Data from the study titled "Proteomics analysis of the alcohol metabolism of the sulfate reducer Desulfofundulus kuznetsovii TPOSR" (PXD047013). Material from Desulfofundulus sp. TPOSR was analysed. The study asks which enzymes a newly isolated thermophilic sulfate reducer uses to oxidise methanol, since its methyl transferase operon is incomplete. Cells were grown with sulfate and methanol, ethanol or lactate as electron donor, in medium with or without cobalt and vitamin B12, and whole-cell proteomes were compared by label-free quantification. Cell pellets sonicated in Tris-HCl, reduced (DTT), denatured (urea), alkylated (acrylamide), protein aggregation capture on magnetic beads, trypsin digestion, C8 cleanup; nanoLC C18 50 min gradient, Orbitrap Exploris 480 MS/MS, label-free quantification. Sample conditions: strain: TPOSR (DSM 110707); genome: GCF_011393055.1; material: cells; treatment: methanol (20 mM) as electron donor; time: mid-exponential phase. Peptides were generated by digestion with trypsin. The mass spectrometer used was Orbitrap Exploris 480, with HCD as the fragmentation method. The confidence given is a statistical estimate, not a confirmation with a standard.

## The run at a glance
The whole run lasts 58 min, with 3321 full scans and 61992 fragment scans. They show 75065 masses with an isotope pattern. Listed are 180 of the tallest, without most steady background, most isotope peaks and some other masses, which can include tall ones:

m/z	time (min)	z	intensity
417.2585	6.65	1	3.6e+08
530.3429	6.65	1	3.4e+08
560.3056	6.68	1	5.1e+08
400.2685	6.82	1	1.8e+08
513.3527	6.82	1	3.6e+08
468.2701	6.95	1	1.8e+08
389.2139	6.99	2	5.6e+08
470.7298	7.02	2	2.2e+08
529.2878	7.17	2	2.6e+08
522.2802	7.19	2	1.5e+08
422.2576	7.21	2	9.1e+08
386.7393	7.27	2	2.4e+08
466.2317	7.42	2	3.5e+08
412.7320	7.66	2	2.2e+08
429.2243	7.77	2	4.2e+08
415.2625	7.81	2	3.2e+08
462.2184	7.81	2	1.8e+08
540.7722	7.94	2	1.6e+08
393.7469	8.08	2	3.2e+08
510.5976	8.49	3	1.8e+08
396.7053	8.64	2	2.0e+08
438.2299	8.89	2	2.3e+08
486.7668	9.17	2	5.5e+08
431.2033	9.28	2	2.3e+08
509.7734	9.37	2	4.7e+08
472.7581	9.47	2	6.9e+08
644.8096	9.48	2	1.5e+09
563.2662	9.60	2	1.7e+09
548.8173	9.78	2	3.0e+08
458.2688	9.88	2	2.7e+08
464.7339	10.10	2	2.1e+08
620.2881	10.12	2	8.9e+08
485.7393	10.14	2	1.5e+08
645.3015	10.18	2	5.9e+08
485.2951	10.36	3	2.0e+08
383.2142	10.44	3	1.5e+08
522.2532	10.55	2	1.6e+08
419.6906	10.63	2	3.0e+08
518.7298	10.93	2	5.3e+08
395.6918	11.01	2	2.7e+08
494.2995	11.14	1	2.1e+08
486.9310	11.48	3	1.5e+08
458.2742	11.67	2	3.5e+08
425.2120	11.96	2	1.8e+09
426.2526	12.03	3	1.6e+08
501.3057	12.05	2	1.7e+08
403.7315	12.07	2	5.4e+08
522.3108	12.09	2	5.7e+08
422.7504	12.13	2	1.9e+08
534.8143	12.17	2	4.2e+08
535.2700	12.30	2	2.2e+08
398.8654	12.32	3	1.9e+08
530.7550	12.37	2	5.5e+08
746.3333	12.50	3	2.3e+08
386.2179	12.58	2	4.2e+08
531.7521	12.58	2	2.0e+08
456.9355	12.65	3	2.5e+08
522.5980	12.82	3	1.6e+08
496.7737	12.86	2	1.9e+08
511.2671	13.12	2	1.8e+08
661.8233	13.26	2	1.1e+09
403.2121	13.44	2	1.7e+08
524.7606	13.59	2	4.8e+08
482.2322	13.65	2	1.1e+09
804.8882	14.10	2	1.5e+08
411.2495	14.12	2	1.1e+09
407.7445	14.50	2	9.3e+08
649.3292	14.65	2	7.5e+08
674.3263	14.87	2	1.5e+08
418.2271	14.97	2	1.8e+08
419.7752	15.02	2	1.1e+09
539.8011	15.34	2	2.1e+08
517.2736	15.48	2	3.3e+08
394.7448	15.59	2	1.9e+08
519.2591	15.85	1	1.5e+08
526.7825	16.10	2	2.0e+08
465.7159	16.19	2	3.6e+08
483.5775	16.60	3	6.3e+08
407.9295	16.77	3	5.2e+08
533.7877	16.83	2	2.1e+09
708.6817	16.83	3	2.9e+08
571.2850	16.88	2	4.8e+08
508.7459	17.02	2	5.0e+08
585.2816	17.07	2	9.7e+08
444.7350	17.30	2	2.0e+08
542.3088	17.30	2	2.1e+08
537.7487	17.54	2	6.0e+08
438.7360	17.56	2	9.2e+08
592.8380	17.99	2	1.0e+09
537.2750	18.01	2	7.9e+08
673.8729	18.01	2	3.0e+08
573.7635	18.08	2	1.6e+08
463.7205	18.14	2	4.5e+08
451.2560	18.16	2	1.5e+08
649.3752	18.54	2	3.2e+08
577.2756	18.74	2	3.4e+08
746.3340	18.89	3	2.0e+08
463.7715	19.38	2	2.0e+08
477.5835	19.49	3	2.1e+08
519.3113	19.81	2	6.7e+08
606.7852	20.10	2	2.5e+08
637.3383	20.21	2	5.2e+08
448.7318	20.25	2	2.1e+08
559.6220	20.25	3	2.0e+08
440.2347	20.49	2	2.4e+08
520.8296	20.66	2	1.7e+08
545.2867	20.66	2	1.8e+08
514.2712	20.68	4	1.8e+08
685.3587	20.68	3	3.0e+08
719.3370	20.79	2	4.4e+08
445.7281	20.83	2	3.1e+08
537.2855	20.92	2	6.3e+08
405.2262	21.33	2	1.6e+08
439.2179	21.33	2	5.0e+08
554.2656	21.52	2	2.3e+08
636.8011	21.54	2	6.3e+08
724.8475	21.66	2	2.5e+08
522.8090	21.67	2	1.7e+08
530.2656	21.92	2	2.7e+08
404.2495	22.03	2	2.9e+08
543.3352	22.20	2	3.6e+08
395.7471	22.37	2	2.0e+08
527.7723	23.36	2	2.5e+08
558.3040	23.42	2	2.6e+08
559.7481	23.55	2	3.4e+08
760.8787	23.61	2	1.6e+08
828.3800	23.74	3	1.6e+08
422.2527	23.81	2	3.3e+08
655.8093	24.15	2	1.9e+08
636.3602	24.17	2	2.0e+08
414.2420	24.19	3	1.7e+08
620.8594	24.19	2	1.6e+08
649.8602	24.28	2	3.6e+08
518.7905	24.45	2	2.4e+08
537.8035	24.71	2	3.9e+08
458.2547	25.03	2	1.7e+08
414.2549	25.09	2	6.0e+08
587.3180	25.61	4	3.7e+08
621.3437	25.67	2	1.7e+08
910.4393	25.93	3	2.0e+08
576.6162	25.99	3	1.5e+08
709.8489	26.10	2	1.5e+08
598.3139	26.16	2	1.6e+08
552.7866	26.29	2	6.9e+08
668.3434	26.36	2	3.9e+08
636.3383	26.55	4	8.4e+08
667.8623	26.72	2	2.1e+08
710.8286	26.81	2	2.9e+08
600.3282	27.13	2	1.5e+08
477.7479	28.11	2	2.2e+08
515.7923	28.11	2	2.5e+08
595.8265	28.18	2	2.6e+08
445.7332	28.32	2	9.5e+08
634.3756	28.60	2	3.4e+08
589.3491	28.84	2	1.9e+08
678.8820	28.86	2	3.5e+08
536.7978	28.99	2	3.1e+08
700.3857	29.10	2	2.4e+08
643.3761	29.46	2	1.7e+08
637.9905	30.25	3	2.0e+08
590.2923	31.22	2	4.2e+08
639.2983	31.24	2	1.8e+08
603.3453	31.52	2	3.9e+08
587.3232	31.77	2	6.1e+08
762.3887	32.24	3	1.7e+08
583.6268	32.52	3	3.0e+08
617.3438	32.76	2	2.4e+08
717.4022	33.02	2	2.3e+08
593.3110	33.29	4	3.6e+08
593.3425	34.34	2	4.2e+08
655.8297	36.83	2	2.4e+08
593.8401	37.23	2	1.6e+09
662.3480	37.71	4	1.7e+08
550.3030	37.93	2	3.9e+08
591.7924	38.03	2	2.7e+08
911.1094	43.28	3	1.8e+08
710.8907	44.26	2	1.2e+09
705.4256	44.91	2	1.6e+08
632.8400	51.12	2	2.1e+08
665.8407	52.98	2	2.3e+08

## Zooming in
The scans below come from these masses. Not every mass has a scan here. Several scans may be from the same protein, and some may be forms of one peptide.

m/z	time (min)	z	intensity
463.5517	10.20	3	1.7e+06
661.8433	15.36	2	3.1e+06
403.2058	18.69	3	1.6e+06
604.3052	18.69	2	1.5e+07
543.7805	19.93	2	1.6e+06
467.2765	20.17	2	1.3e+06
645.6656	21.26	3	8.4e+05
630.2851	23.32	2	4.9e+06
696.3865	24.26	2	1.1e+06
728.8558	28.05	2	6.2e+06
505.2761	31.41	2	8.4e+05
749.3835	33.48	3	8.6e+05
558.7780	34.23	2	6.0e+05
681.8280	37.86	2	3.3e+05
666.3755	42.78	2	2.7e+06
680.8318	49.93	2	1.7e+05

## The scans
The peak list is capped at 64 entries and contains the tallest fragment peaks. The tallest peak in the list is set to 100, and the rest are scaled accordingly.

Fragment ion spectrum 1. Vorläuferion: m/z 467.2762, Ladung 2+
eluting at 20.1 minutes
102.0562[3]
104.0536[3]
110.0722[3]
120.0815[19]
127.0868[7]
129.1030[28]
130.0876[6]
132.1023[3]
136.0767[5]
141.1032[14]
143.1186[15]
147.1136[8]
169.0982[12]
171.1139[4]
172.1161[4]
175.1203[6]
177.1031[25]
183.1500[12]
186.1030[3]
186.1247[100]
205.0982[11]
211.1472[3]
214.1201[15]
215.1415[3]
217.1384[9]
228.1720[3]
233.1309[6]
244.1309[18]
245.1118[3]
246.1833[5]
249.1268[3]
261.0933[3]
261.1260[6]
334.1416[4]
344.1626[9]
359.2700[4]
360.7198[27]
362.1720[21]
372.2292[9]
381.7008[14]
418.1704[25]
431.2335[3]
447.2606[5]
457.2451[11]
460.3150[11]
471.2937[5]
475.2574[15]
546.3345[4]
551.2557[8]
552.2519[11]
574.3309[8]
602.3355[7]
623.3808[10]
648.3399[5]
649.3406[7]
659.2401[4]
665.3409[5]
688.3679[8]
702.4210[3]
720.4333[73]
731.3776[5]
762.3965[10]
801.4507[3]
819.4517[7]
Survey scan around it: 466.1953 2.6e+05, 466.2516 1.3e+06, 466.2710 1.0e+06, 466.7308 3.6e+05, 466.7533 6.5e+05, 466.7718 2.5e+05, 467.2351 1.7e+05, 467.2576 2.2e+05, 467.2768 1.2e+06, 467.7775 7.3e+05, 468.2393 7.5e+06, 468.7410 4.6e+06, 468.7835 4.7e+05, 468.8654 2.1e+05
Proposed peptide: NVPYTIVK
Certainty: 99%
Lower-ranked matches: none found
Protein: AAA domain-containing protein (SAMN02745219_02353, A0A1M6IJX8, Desulfofundulus thermosubterraneus)
Marked peaks: 147.1136: y1, 246.1833: y2, 359.2700: y3, 460.3150: y4, 623.3808: y5, 720.4333: y6, 360.7198: y6++, 214.1201: b2, 688.3679: b6, 129.1030: y1-H2O, 130.0876: y1-NH3, 228.1720: y2-H2O, 702.4210: y6-H2O, 186.1247: a2, 344.1626: internal PYT-H2O, 362.1720: internal PYT, 475.2574: internal PYTI, 574.3309: internal PYTIV, 136.0767: imm(Y)

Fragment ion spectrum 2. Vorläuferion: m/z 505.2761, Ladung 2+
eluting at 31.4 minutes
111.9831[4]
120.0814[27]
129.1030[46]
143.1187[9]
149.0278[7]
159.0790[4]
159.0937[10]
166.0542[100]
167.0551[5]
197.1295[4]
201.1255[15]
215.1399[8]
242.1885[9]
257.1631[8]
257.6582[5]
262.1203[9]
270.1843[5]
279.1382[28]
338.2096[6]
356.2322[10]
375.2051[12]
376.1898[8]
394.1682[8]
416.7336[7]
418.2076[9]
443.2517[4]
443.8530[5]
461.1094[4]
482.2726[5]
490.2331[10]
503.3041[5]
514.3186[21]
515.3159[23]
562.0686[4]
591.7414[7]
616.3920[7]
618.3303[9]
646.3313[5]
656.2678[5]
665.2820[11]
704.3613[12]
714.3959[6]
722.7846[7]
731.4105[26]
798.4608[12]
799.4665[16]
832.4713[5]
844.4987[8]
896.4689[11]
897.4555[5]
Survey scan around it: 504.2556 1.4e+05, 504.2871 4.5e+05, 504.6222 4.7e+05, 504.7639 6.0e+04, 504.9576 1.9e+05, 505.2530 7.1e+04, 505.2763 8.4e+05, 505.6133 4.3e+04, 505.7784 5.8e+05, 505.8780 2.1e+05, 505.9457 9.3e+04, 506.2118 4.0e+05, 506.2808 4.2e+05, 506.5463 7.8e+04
Proposed peptide: IKNFLDIM(+15.99)
Certainty: 99%
Lower-ranked matches: none found
Protein: AAA domain-containing protein (SAMN02745219_02353, A0A1M6IJX8, Desulfofundulus thermosubterraneus)
Marked peaks: 166.0542: y1, 279.1382: y2, 394.1682: y3, 896.4689: y7, 242.1885: b2, 356.2322: b3, 503.3041: b4, 616.3920: b5, 731.4105: b6, 844.4987: b7, 215.1399: y2-CH4SO, 443.2517: y4-CH4SO, 714.3959: b6-NH3, 262.1203: internal NF, 375.2051: internal NFL, 376.1898: internal FLD, 490.2331: internal NFLD, 120.0814: imm(F)

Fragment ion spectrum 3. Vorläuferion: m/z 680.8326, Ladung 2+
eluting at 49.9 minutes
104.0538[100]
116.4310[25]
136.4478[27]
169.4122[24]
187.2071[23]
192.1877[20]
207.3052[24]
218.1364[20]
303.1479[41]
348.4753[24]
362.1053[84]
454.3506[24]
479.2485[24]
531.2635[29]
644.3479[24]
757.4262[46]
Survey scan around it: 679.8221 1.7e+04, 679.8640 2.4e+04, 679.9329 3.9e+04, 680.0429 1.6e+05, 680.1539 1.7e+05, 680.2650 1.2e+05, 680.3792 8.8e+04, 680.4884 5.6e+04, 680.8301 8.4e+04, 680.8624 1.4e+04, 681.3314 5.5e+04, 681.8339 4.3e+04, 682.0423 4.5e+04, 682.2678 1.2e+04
Proposed peptide: MDDLELLVEHF
Certainty: 99%
Lower-ranked matches: none found
Protein: Transcriptional regulator containing PAS, AAA-type ATPase, and DNA-binding Fis domains (SAMN02745219_03001, A0A1M6KYL2, Desulfofundulus thermosubterraneus)
Marked peaks: 303.1479: y2, 531.2635: y4, 644.3479: y5, 757.4262: y6, 362.1053: b3, 104.0538: imm(M)

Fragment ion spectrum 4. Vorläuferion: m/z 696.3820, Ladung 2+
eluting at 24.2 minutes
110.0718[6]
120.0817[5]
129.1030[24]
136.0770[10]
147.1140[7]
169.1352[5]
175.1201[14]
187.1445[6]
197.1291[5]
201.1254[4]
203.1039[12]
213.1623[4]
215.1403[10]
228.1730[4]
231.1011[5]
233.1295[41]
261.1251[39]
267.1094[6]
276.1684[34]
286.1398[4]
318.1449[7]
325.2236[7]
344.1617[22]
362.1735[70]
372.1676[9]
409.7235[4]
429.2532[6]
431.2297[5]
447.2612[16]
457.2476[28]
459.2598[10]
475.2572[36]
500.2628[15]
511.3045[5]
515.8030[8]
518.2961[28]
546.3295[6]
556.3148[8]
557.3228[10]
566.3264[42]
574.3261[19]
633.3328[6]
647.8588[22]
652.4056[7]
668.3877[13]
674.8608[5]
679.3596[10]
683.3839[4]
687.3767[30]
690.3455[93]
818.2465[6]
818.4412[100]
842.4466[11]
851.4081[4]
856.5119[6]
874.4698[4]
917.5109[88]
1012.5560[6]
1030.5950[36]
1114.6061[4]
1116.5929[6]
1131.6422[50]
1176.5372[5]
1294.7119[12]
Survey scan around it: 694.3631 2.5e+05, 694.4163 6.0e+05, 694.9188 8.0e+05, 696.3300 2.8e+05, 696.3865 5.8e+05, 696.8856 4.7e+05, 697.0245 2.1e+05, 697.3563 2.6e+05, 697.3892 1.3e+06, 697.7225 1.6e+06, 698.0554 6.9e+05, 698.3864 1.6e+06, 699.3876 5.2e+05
Proposed peptide: PYTIVKGDLETR
Certainty: 99%
Lower-ranked matches: none found
Protein: AAA domain-containing protein (SAMN02745219_02353, A0A1M6IJX8, Desulfofundulus thermosubterraneus)
Marked peaks: 175.1201: y1, 276.1684: y2, 518.2961: y4, 690.3455: y6, 818.4412: y7, 409.7235: y7++, 917.5109: y8, 459.2598: y8++, 1030.5950: y9, 515.8030: y9++, 1131.6422: y10, 566.3264: y10++, 1294.7119: y11, 647.8588: y11++, 261.1251: b2, 362.1735: b3, 475.2572: b4, 574.3261: b5, 874.4698: b8, 1116.5929: b10, 1114.6061: y10-NH3, 557.3228: y10-H2O++, 344.1617: b3-H2O, 457.2476: b4-H2O, 556.3148: b5-H2O, 233.1295: a2, 447.2612: a4, 546.3295: a5, 687.3767: parent-H2O++, 187.1445: internal TI-CO, 197.1291: internal TI-H2O, 203.1039: internal ET-CO, 213.1623: internal IV, 215.1403: internal TI, 228.1730: internal VK, 231.1011: internal ET, 286.1398: internal GDL, 136.0770: imm(Y)

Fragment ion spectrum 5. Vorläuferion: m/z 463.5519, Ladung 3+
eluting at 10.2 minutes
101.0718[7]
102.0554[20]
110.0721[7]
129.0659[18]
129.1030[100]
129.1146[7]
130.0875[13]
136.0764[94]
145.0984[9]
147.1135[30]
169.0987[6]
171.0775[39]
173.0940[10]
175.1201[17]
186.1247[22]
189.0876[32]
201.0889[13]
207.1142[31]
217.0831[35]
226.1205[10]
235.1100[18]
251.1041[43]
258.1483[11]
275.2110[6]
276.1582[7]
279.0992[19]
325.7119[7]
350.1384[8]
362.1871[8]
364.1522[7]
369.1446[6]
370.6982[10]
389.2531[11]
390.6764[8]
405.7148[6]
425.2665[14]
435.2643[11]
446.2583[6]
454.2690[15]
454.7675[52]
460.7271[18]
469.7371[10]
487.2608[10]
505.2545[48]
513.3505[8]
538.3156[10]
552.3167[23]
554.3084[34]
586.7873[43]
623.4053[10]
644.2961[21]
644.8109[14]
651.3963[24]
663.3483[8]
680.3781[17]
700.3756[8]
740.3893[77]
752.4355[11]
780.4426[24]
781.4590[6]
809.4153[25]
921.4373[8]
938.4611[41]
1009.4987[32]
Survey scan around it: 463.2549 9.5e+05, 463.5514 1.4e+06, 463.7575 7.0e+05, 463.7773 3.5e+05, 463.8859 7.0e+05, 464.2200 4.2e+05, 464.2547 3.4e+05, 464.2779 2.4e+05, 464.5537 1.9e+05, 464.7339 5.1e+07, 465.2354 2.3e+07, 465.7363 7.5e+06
Proposed peptide: TDYAEEQYNKK
Certainty: 99%
Lower-ranked matches: none found
Protein: Uncharacterized protein (SAMN02745219_03042, A0A1M6L3V4, Desulfofundulus thermosubterraneus)
Marked peaks: 147.1135: y1, 275.2110: y2, 389.2531: y3, 552.3167: y4, 680.3781: y5, 809.4153: y6, 938.4611: y7, 469.7371: y7++, 1009.4987: y8, 505.2545: y8++, 586.7873: y9++, 644.2961: y10++, 217.0831: b2, 129.1030: y1-H2O, 130.0875: y1-NH3, 663.3483: y5-NH3, 921.4373: y7-NH3, 460.7271: y7-H2O++, 189.0876: a2, 350.1384: internal DYA, 364.1522: internal YAE, 101.0718: imm(Q), 102.0554: imm(E), 136.0764: imm(Y)

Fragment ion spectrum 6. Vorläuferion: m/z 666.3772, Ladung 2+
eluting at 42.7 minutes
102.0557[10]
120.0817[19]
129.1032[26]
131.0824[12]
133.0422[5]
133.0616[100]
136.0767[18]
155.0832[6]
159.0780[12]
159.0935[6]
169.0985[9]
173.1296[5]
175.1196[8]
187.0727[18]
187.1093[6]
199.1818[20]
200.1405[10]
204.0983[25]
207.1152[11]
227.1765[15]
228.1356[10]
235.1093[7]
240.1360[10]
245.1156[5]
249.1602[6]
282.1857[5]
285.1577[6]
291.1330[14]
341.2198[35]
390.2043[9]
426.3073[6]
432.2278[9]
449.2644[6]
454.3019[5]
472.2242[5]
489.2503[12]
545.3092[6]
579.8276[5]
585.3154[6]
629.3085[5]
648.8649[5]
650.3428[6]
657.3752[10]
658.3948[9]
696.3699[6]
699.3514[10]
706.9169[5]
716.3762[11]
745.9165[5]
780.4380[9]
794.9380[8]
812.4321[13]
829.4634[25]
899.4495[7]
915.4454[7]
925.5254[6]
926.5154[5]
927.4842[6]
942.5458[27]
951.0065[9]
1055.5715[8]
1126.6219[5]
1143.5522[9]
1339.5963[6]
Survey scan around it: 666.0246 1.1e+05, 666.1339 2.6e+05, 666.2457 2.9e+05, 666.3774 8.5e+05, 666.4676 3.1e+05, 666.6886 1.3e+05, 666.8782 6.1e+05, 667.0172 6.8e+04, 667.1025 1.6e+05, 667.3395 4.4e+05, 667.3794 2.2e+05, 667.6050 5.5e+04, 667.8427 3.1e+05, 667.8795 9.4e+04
Proposed peptide: LINIGFGNIVSAN
Certainty: 99%
Lower-ranked matches: none found
Protein: Putative regulatory protein SAMN02745219_00477 (SAMN02745219_00477, A0A1M6BQF0, Desulfofundulus thermosubterraneus)
Marked peaks: 133.0616: y1, 204.0983: y2, 291.1330: y3, 390.2043: y4, 227.1765: b2, 341.2198: b3, 454.3019: b4, 658.3948: b6, 829.4634: b8, 942.5458: b9, 187.0727: y2-NH3, 812.4321: b8-NH3, 925.5254: b9-NH3, 199.1818: a2, 426.3073: a4, 657.3752: parent-H2O++, 131.0824: internal SA-CO, 159.0780: internal SA, 169.0985: internal VS-H2O, 187.1093: internal VS, 200.1405: internal IN-CO, 228.1356: internal IN, 285.1577: internal NIG, 432.2278: internal NIGF, 120.0817: imm(F)

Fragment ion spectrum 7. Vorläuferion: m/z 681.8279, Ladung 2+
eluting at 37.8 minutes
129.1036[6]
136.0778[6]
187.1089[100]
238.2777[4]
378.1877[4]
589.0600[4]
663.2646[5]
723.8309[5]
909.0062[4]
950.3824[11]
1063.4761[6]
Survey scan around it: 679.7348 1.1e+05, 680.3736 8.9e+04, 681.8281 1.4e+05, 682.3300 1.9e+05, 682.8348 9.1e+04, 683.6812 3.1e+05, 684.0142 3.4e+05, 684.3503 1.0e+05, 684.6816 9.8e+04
Proposed peptide: FGDDIDTDAIIPA
Certainty: 85%
Lower-ranked matches: none found
Protein: 3-isopropylmalate dehydratase small subunit (leuD, A0A1M6E4X9, Desulfofundulus thermosubterraneus)
Marked peaks: 187.1089: y2, 663.2646: b6, 950.3824: b9, 1063.4761: b10

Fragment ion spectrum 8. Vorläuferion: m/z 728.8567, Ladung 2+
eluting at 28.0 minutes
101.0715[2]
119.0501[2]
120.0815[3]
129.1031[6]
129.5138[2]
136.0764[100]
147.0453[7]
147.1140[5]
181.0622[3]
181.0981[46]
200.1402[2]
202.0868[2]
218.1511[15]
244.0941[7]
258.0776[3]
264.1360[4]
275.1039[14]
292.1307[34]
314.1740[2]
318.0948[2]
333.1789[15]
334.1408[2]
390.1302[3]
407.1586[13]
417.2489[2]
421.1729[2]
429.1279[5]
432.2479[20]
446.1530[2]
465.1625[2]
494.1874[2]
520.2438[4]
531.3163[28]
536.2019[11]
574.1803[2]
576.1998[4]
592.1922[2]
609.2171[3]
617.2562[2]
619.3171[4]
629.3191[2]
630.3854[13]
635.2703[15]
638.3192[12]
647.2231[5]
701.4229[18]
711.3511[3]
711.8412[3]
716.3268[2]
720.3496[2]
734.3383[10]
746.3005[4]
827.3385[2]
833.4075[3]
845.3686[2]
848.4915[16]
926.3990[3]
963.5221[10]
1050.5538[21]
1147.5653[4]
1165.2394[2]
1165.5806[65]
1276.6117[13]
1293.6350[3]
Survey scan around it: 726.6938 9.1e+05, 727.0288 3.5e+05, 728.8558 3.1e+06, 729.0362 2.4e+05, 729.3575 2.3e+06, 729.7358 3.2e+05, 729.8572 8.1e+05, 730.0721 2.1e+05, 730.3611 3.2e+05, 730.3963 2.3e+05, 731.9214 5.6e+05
Proposed peptide: YQDSDFAVVVDAK
Certainty: 99%
Lower-ranked matches: none found
Protein: AAA domain-containing protein (SAMN02745219_02353, A0A1M6IJX8, Desulfofundulus thermosubterraneus)
Marked peaks: 147.1140: y1, 218.1511: y2, 333.1789: y3, 432.2479: y4, 531.3163: y5, 630.3854: y6, 701.4229: y7, 848.4915: y8, 963.5221: y9, 1050.5538: y10, 1165.5806: y11, 1293.6350: y12, 292.1307: b2, 407.1586: b3, 494.1874: b4, 609.2171: b5, 926.3990: b8, 129.1031: y1-H2O, 200.1402: y2-H2O, 1147.5653: y11-H2O, 1276.6117: y12-NH3, 638.3192: y12-H2O++, 275.1039: b2-NH3, 390.1302: b3-NH3, 592.1922: b5-NH3, 264.1360: a2, 244.0941: internal QD, 314.1740: internal VVD, 318.0948: internal DSD, 334.1408: internal DFA, 417.2489: internal FAVV, 421.1729: internal SDFA, 446.1530: internal QDSD, 465.1625: internal DSDF, 101.0715: imm(Q), 120.0815: imm(F), 136.0764: imm(Y)

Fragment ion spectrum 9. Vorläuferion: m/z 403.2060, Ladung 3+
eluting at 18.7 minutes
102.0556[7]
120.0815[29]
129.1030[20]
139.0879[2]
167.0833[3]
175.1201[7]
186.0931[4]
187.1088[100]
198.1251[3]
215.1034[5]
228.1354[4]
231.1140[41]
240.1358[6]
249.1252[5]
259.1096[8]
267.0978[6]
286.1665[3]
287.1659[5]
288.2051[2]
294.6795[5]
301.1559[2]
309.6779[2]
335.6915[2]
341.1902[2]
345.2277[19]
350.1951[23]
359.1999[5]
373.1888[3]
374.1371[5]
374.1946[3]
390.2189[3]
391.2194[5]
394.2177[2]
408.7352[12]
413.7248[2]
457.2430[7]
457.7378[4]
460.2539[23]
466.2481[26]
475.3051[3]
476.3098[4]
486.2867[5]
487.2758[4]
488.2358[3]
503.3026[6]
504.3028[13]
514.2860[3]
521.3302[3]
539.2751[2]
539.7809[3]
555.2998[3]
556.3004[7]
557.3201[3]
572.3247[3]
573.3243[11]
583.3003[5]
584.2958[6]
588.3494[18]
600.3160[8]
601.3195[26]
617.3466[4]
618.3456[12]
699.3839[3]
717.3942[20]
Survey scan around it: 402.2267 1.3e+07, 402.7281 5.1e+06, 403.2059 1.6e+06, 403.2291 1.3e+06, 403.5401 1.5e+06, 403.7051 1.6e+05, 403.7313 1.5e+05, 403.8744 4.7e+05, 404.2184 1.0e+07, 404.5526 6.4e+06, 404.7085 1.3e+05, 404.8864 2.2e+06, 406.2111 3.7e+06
Proposed peptide: EFDVEKDGIR
Certainty: 99%
Lower-ranked matches: none found
Protein: AAA domain-containing protein (SAMN02745219_02353, A0A1M6IJX8, Desulfofundulus thermosubterraneus)
Marked peaks: 175.1201: y1, 288.2051: y2, 345.2277: y3, 460.2539: y4, 588.3494: y5, 294.6795: y5++, 717.3942: y6, 359.1999: y6++, 408.7352: y7++, 466.2481: y8++, 539.7809: y9++, 286.1665: y5-NH3++, 699.3839: y6-H2O, 350.1951: y6-H2O++, 457.2430: y8-H2O++, 457.7378: y8-NH3++, 259.1096: b2-H2O, 374.1371: b3-H2O, 102.0556: a1, 249.1252: a2, 120.0815: imm(F)

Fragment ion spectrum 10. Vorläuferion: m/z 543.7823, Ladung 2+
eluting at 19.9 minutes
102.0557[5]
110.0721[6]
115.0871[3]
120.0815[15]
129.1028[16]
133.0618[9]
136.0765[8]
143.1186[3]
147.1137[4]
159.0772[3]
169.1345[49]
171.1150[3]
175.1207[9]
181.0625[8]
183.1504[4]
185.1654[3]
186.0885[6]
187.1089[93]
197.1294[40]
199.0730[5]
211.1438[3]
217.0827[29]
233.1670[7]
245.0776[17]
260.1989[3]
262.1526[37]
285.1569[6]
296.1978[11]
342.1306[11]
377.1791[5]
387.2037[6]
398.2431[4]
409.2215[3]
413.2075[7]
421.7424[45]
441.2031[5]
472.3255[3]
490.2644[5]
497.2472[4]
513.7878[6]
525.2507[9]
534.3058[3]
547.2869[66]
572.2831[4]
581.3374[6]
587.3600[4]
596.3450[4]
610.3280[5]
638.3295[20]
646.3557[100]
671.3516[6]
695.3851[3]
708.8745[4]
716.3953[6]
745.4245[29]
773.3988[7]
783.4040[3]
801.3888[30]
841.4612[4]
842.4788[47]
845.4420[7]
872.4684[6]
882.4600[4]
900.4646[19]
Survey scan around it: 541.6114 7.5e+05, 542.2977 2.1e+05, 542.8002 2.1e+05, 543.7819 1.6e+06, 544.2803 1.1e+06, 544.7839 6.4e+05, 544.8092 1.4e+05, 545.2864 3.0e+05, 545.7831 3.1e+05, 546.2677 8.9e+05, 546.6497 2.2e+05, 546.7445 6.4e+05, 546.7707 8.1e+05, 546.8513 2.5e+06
Proposed peptide: DEPVVGLDSR
Certainty: 90%
Lower-ranked matches: none found
Protein: Zinc transport system ATP-binding protein (SAMN02745219_02044, A0A1M6HM02, Desulfofundulus thermosubterraneus)
Marked peaks: 175.1207: y1, 262.1526: y2, 377.1791: y3, 490.2644: y4, 547.2869: y5, 646.3557: y6, 745.4245: y7, 842.4788: y8, 421.7424: y8++, 245.0776: b2, 342.1306: b3, 441.2031: b4, 217.0827: a2, 413.2075: a4, 143.1186: internal GL-CO, 169.1345: internal PV-CO, 171.1150: internal GL, 197.1294: internal PV, 296.1978: internal PVV, 102.0557: imm(E)

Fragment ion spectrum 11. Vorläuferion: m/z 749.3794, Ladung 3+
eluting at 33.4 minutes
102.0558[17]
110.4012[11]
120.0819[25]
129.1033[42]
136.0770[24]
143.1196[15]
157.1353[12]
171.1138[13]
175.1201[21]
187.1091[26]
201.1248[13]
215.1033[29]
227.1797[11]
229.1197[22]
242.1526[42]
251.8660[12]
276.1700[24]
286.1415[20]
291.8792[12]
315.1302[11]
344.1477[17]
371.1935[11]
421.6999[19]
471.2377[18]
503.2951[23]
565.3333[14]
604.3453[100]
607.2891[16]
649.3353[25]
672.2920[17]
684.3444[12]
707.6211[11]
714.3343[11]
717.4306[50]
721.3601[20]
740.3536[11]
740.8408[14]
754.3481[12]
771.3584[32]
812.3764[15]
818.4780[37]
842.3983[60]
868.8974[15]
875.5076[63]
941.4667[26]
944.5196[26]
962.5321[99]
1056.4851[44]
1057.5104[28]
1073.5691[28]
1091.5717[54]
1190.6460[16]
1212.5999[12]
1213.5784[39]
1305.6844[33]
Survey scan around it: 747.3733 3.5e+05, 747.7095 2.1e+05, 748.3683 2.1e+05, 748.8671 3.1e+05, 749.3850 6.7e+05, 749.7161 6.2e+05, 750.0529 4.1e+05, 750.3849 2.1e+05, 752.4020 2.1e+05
Proposed peptide: IQEGDEVAVDVESGTITNLTR
Certainty: 99%
Lower-ranked matches: none found
Protein: 3-isopropylmalate dehydratase small subunit (leuD, A0A1M6E4X9, Desulfofundulus thermosubterraneus)
Marked peaks: 175.1201: y1, 276.1700: y2, 503.2951: y4, 604.3453: y5, 717.4306: y6, 818.4780: y7, 875.5076: y8, 962.5321: y9, 1091.5717: y10, 1190.6460: y11, 1305.6844: y12, 242.1526: b2, 371.1935: b3, 672.2920: b6, 771.3584: b7, 842.3983: b8, 941.4667: b9, 1056.4851: b10, 944.5196: y9-H2O, 1073.5691: y10-H2O, 143.1196: internal VA-CO, 171.1138: internal VA, 187.1091: internal VD-CO, 201.1248: internal EV-CO, 215.1033: internal VD, 229.1197: internal EV, 286.1415: internal AVD, 315.1302: internal QEG, 344.1477: internal DEV, 102.0558: imm(E)

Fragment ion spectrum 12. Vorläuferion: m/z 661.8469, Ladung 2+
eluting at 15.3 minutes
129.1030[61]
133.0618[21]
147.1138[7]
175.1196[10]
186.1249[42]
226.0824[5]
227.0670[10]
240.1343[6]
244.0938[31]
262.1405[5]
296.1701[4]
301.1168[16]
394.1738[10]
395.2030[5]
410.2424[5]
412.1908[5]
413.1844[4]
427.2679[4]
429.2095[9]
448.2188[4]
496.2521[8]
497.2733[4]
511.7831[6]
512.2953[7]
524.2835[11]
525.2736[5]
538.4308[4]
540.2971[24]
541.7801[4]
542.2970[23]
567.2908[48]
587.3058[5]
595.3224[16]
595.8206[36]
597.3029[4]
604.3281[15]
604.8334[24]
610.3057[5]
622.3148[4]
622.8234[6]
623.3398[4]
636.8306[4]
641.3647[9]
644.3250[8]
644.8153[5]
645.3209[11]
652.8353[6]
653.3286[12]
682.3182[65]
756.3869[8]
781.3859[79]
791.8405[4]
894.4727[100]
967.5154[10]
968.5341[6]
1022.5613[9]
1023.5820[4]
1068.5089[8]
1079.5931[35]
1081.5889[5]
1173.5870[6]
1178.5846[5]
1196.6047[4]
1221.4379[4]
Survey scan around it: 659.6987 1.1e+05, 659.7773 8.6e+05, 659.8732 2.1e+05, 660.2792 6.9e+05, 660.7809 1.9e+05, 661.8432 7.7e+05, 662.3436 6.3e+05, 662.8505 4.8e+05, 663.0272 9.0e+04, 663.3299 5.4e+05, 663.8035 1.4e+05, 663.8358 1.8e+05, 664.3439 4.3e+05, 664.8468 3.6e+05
Proposed peptide: DQGKLVDATYGR
Certainty: 90%
Lower-ranked matches: none found
Protein: Putative regulatory protein SAMN02745219_00477 (SAMN02745219_00477, A0A1M6BQF0, Desulfofundulus thermosubterraneus)
Marked peaks: 175.1196: y1, 395.2030: y3, 496.2521: y4, 567.2908: y5, 682.3182: y6, 781.3859: y7, 894.4727: y8, 1022.5613: y9, 511.7831: y9++, 1079.5931: y10, 540.2971: y10++, 604.3281: y11++, 244.0938: b2, 301.1168: b3, 429.2095: b4, 542.2970: b5, 641.3647: b6, 756.3869: b7, 595.3224: y11-H2O++, 595.8206: y11-NH3++, 226.0824: b2-H2O, 227.0670: b2-NH3, 524.2835: b5-H2O, 525.2736: b5-NH3, 652.8353: parent-H2O++, 653.3286: parent-NH3++, 186.1249: internal GK, 427.2679: internal QGKL

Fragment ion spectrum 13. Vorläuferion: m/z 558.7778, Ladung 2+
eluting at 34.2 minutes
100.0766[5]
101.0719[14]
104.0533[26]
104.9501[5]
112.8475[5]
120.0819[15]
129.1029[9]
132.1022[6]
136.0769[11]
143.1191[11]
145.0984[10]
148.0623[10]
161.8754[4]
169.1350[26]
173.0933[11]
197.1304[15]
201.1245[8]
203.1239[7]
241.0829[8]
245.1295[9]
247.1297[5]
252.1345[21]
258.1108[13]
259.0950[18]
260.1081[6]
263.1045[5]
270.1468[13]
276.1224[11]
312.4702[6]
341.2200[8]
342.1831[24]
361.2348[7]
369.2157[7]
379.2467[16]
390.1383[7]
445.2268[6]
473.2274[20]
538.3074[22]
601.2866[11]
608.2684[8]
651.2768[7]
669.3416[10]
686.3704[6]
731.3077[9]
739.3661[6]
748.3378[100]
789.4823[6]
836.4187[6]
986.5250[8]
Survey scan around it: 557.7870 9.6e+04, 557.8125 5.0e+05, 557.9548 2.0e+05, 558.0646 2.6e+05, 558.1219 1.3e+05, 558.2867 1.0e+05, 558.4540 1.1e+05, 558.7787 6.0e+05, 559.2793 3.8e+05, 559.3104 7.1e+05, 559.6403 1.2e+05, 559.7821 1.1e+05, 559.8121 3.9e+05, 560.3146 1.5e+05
Proposed peptide: ATPVPPFMQE
Certainty: 99%
Lower-ranked matches: none found
Protein: 3-isopropylmalate dehydratase small subunit (leuD, A0A1M6E4X9, Desulfofundulus thermosubterraneus)
Marked peaks: 148.0623: y1, 276.1224: y2, 748.3378: y6, 173.0933: b2, 270.1468: b3, 369.2157: b4, 258.1108: y2-H2O, 259.0950: y2-NH3, 390.1383: y3-NH3, 731.3077: y6-NH3, 252.1345: b3-H2O, 145.0984: a2, 341.2200: a4, 169.1350: internal PV-CO, 197.1304: internal PV, 245.1295: internal PF, 260.1081: internal MQ, 342.1831: internal PPF, 473.2274: internal PPFM, 538.3074: internal PVPPF, 601.2866: internal PPFMQ, 101.0719: imm(Q), 104.0533: imm(M), 120.0819: imm(F)

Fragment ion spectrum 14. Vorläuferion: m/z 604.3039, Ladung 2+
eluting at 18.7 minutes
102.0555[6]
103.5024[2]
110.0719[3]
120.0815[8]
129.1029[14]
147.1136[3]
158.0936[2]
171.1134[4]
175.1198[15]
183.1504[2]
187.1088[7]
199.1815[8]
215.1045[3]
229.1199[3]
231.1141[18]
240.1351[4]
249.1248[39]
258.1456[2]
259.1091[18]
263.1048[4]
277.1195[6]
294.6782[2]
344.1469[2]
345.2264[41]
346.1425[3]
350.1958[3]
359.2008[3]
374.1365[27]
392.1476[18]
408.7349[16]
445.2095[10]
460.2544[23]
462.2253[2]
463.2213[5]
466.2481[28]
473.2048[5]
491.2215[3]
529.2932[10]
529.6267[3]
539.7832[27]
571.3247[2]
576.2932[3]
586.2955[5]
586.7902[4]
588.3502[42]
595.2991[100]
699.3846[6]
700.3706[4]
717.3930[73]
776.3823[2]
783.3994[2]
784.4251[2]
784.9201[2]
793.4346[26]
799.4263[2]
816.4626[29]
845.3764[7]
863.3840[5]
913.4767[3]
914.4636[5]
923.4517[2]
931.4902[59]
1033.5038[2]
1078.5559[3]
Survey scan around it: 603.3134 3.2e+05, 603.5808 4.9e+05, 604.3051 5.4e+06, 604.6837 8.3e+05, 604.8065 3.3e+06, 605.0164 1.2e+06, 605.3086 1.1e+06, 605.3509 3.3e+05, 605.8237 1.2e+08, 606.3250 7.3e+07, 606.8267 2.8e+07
Same neutral mass as scan 9, in a different charge state and at about the same time. Shared peaks include scan 9's y4, y5, y5++, y6, y6++, y7++, y8++ and y9++.
Proposed peptide: EFDVEKDGIR
Certainty: 99%
Lower-ranked matches: none found
Protein: AAA domain-containing protein (SAMN02745219_02353, A0A1M6IJX8, Desulfofundulus thermosubterraneus)
Marked peaks: 175.1198: y1, 345.2264: y3, 460.2544: y4, 588.3502: y5, 294.6782: y5++, 717.3930: y6, 359.2008: y6++, 816.4626: y7, 408.7349: y7++, 931.4902: y8, 466.2481: y8++, 1078.5559: y9, 539.7832: y9++, 277.1195: b2, 392.1476: b3, 491.2215: b4, 863.3840: b7, 158.0936: y1-NH3, 571.3247: y5-NH3, 699.3846: y6-H2O, 700.3706: y6-NH3, 350.1958: y6-H2O++, 913.4767: y8-H2O, 914.4636: y8-NH3, 259.1091: b2-H2O, 374.1365: b3-H2O, 473.2048: b4-H2O, 845.3764: b7-H2O, 102.0555: a1, 249.1248: a2, 463.2213: a4, 595.2991: parent-H2O++, 171.1134: internal GI, 187.1088: internal DV-CO, 215.1045: internal DV, 229.1199: internal VE, 240.1351: internal EK-H2O, 258.1456: internal EK, 263.1048: internal FD, 344.1469: internal DVE, 120.0815: imm(F)

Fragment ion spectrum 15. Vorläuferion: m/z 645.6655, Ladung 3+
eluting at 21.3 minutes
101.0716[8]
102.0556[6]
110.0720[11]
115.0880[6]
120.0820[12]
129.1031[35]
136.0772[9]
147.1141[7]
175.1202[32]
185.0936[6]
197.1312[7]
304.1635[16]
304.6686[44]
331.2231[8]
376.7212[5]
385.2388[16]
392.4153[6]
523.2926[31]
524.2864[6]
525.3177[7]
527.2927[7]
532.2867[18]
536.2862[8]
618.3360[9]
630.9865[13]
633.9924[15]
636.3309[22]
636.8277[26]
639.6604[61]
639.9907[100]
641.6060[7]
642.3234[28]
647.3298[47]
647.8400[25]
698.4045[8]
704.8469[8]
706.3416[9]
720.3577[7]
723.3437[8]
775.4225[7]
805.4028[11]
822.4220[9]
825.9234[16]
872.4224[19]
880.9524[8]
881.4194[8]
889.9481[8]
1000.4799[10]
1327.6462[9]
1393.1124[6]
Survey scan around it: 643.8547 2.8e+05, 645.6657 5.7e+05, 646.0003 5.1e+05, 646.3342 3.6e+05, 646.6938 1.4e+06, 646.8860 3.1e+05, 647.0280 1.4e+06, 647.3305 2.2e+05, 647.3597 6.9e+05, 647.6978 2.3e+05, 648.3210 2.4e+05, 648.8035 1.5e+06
Proposed peptide: QRLEDTEQLVDNYRR
Certainty: 99%
Lower-ranked matches: none found
Protein: HTH-type transcriptional regulatory protein TyrR (SAMN02745219_03249, A0A1M6LVB2, Desulfofundulus thermosubterraneus)
Marked peaks: 175.1202: y1, 331.2231: y2, 304.6686: y4++, 723.3437: y5, 822.4220: y6, 532.2867: y8++, 647.3298: y10++, 704.8469: y11++, 825.9234: y13++, 527.2927: b4, 642.3234: b5, 872.4224: b7, 1000.4799: b8, 1327.6462: b11, 805.4028: y6-NH3, 101.0716: a1, 639.6604: parent-H2O+++, 639.9907: parent-NH3+++, 102.0556: imm(E), 136.0772: imm(Y)

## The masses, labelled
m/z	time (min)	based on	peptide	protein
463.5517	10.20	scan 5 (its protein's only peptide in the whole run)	TDYAEEQYNKK	Uncharacterized protein (A0A1M6L3V4) (rests on one peptide)
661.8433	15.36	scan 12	DQGKLVDATYGR	Putative regulatory protein SAMN02745219_00477 (A0A1M6BQF0)
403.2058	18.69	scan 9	EFDVEKDGIR	AAA domain-containing protein (A0A1M6IJX8)
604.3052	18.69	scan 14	EFDVEKDGIR	AAA domain-containing protein (A0A1M6IJX8)
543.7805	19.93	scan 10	DEPVVGLDSR	Zinc transport system ATP-binding protein (A0A1M6HM02)
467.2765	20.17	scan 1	NVPYTIVK	AAA domain-containing protein (A0A1M6IJX8)
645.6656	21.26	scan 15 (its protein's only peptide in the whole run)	QRLEDTEQLVDNYRR	HTH-type transcriptional regulatory protein TyrR (A0A1M6LVB2) (rests on one peptide)
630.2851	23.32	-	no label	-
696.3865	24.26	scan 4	PYTIVKGDLETR	AAA domain-containing protein (A0A1M6IJX8)
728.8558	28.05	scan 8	YQDSDFAVVVDAK	AAA domain-containing protein (A0A1M6IJX8)
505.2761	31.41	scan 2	IKNFLDIM(+15.99)	AAA domain-containing protein (A0A1M6IJX8)
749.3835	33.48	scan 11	IQEGDEVAVDVESGTITNLTR	leuD
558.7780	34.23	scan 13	ATPVPPFMQE	leuD
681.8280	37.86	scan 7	FGDDIDTDAIIPA	leuD
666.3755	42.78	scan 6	LINIGFGNIVSAN	Putative regulatory protein SAMN02745219_00477 (A0A1M6BQF0)
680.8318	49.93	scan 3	MDDLELLVEHF	Transcriptional regulator containing PAS, AAA-type ATPase, and DNA-binding Fis domains (A0A1M6KYL2)

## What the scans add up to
- Scans 1, 2, 4, 8, 9 and 14: 5 peptides of AAA domain-containing protein (SAMN02745219_02353, A0A1M6IJX8, Desulfofundulus thermosubterraneus). These scans cover residues 131-175 of its 209 residues.
- Scans 6 and 12: 2 peptides of Putative regulatory protein SAMN02745219_00477 (SAMN02745219_00477, A0A1M6BQF0, Desulfofundulus thermosubterraneus). These scans cover residues 5-17 and 39-50 of its 93 residues.
- Scans 7, 11 and 13: 3 peptides of 3-isopropylmalate dehydratase small subunit (leuD, A0A1M6E4X9, Desulfofundulus thermosubterraneus). These scans cover residues 11-23, 113-133 and 139-148 of its 165 residues.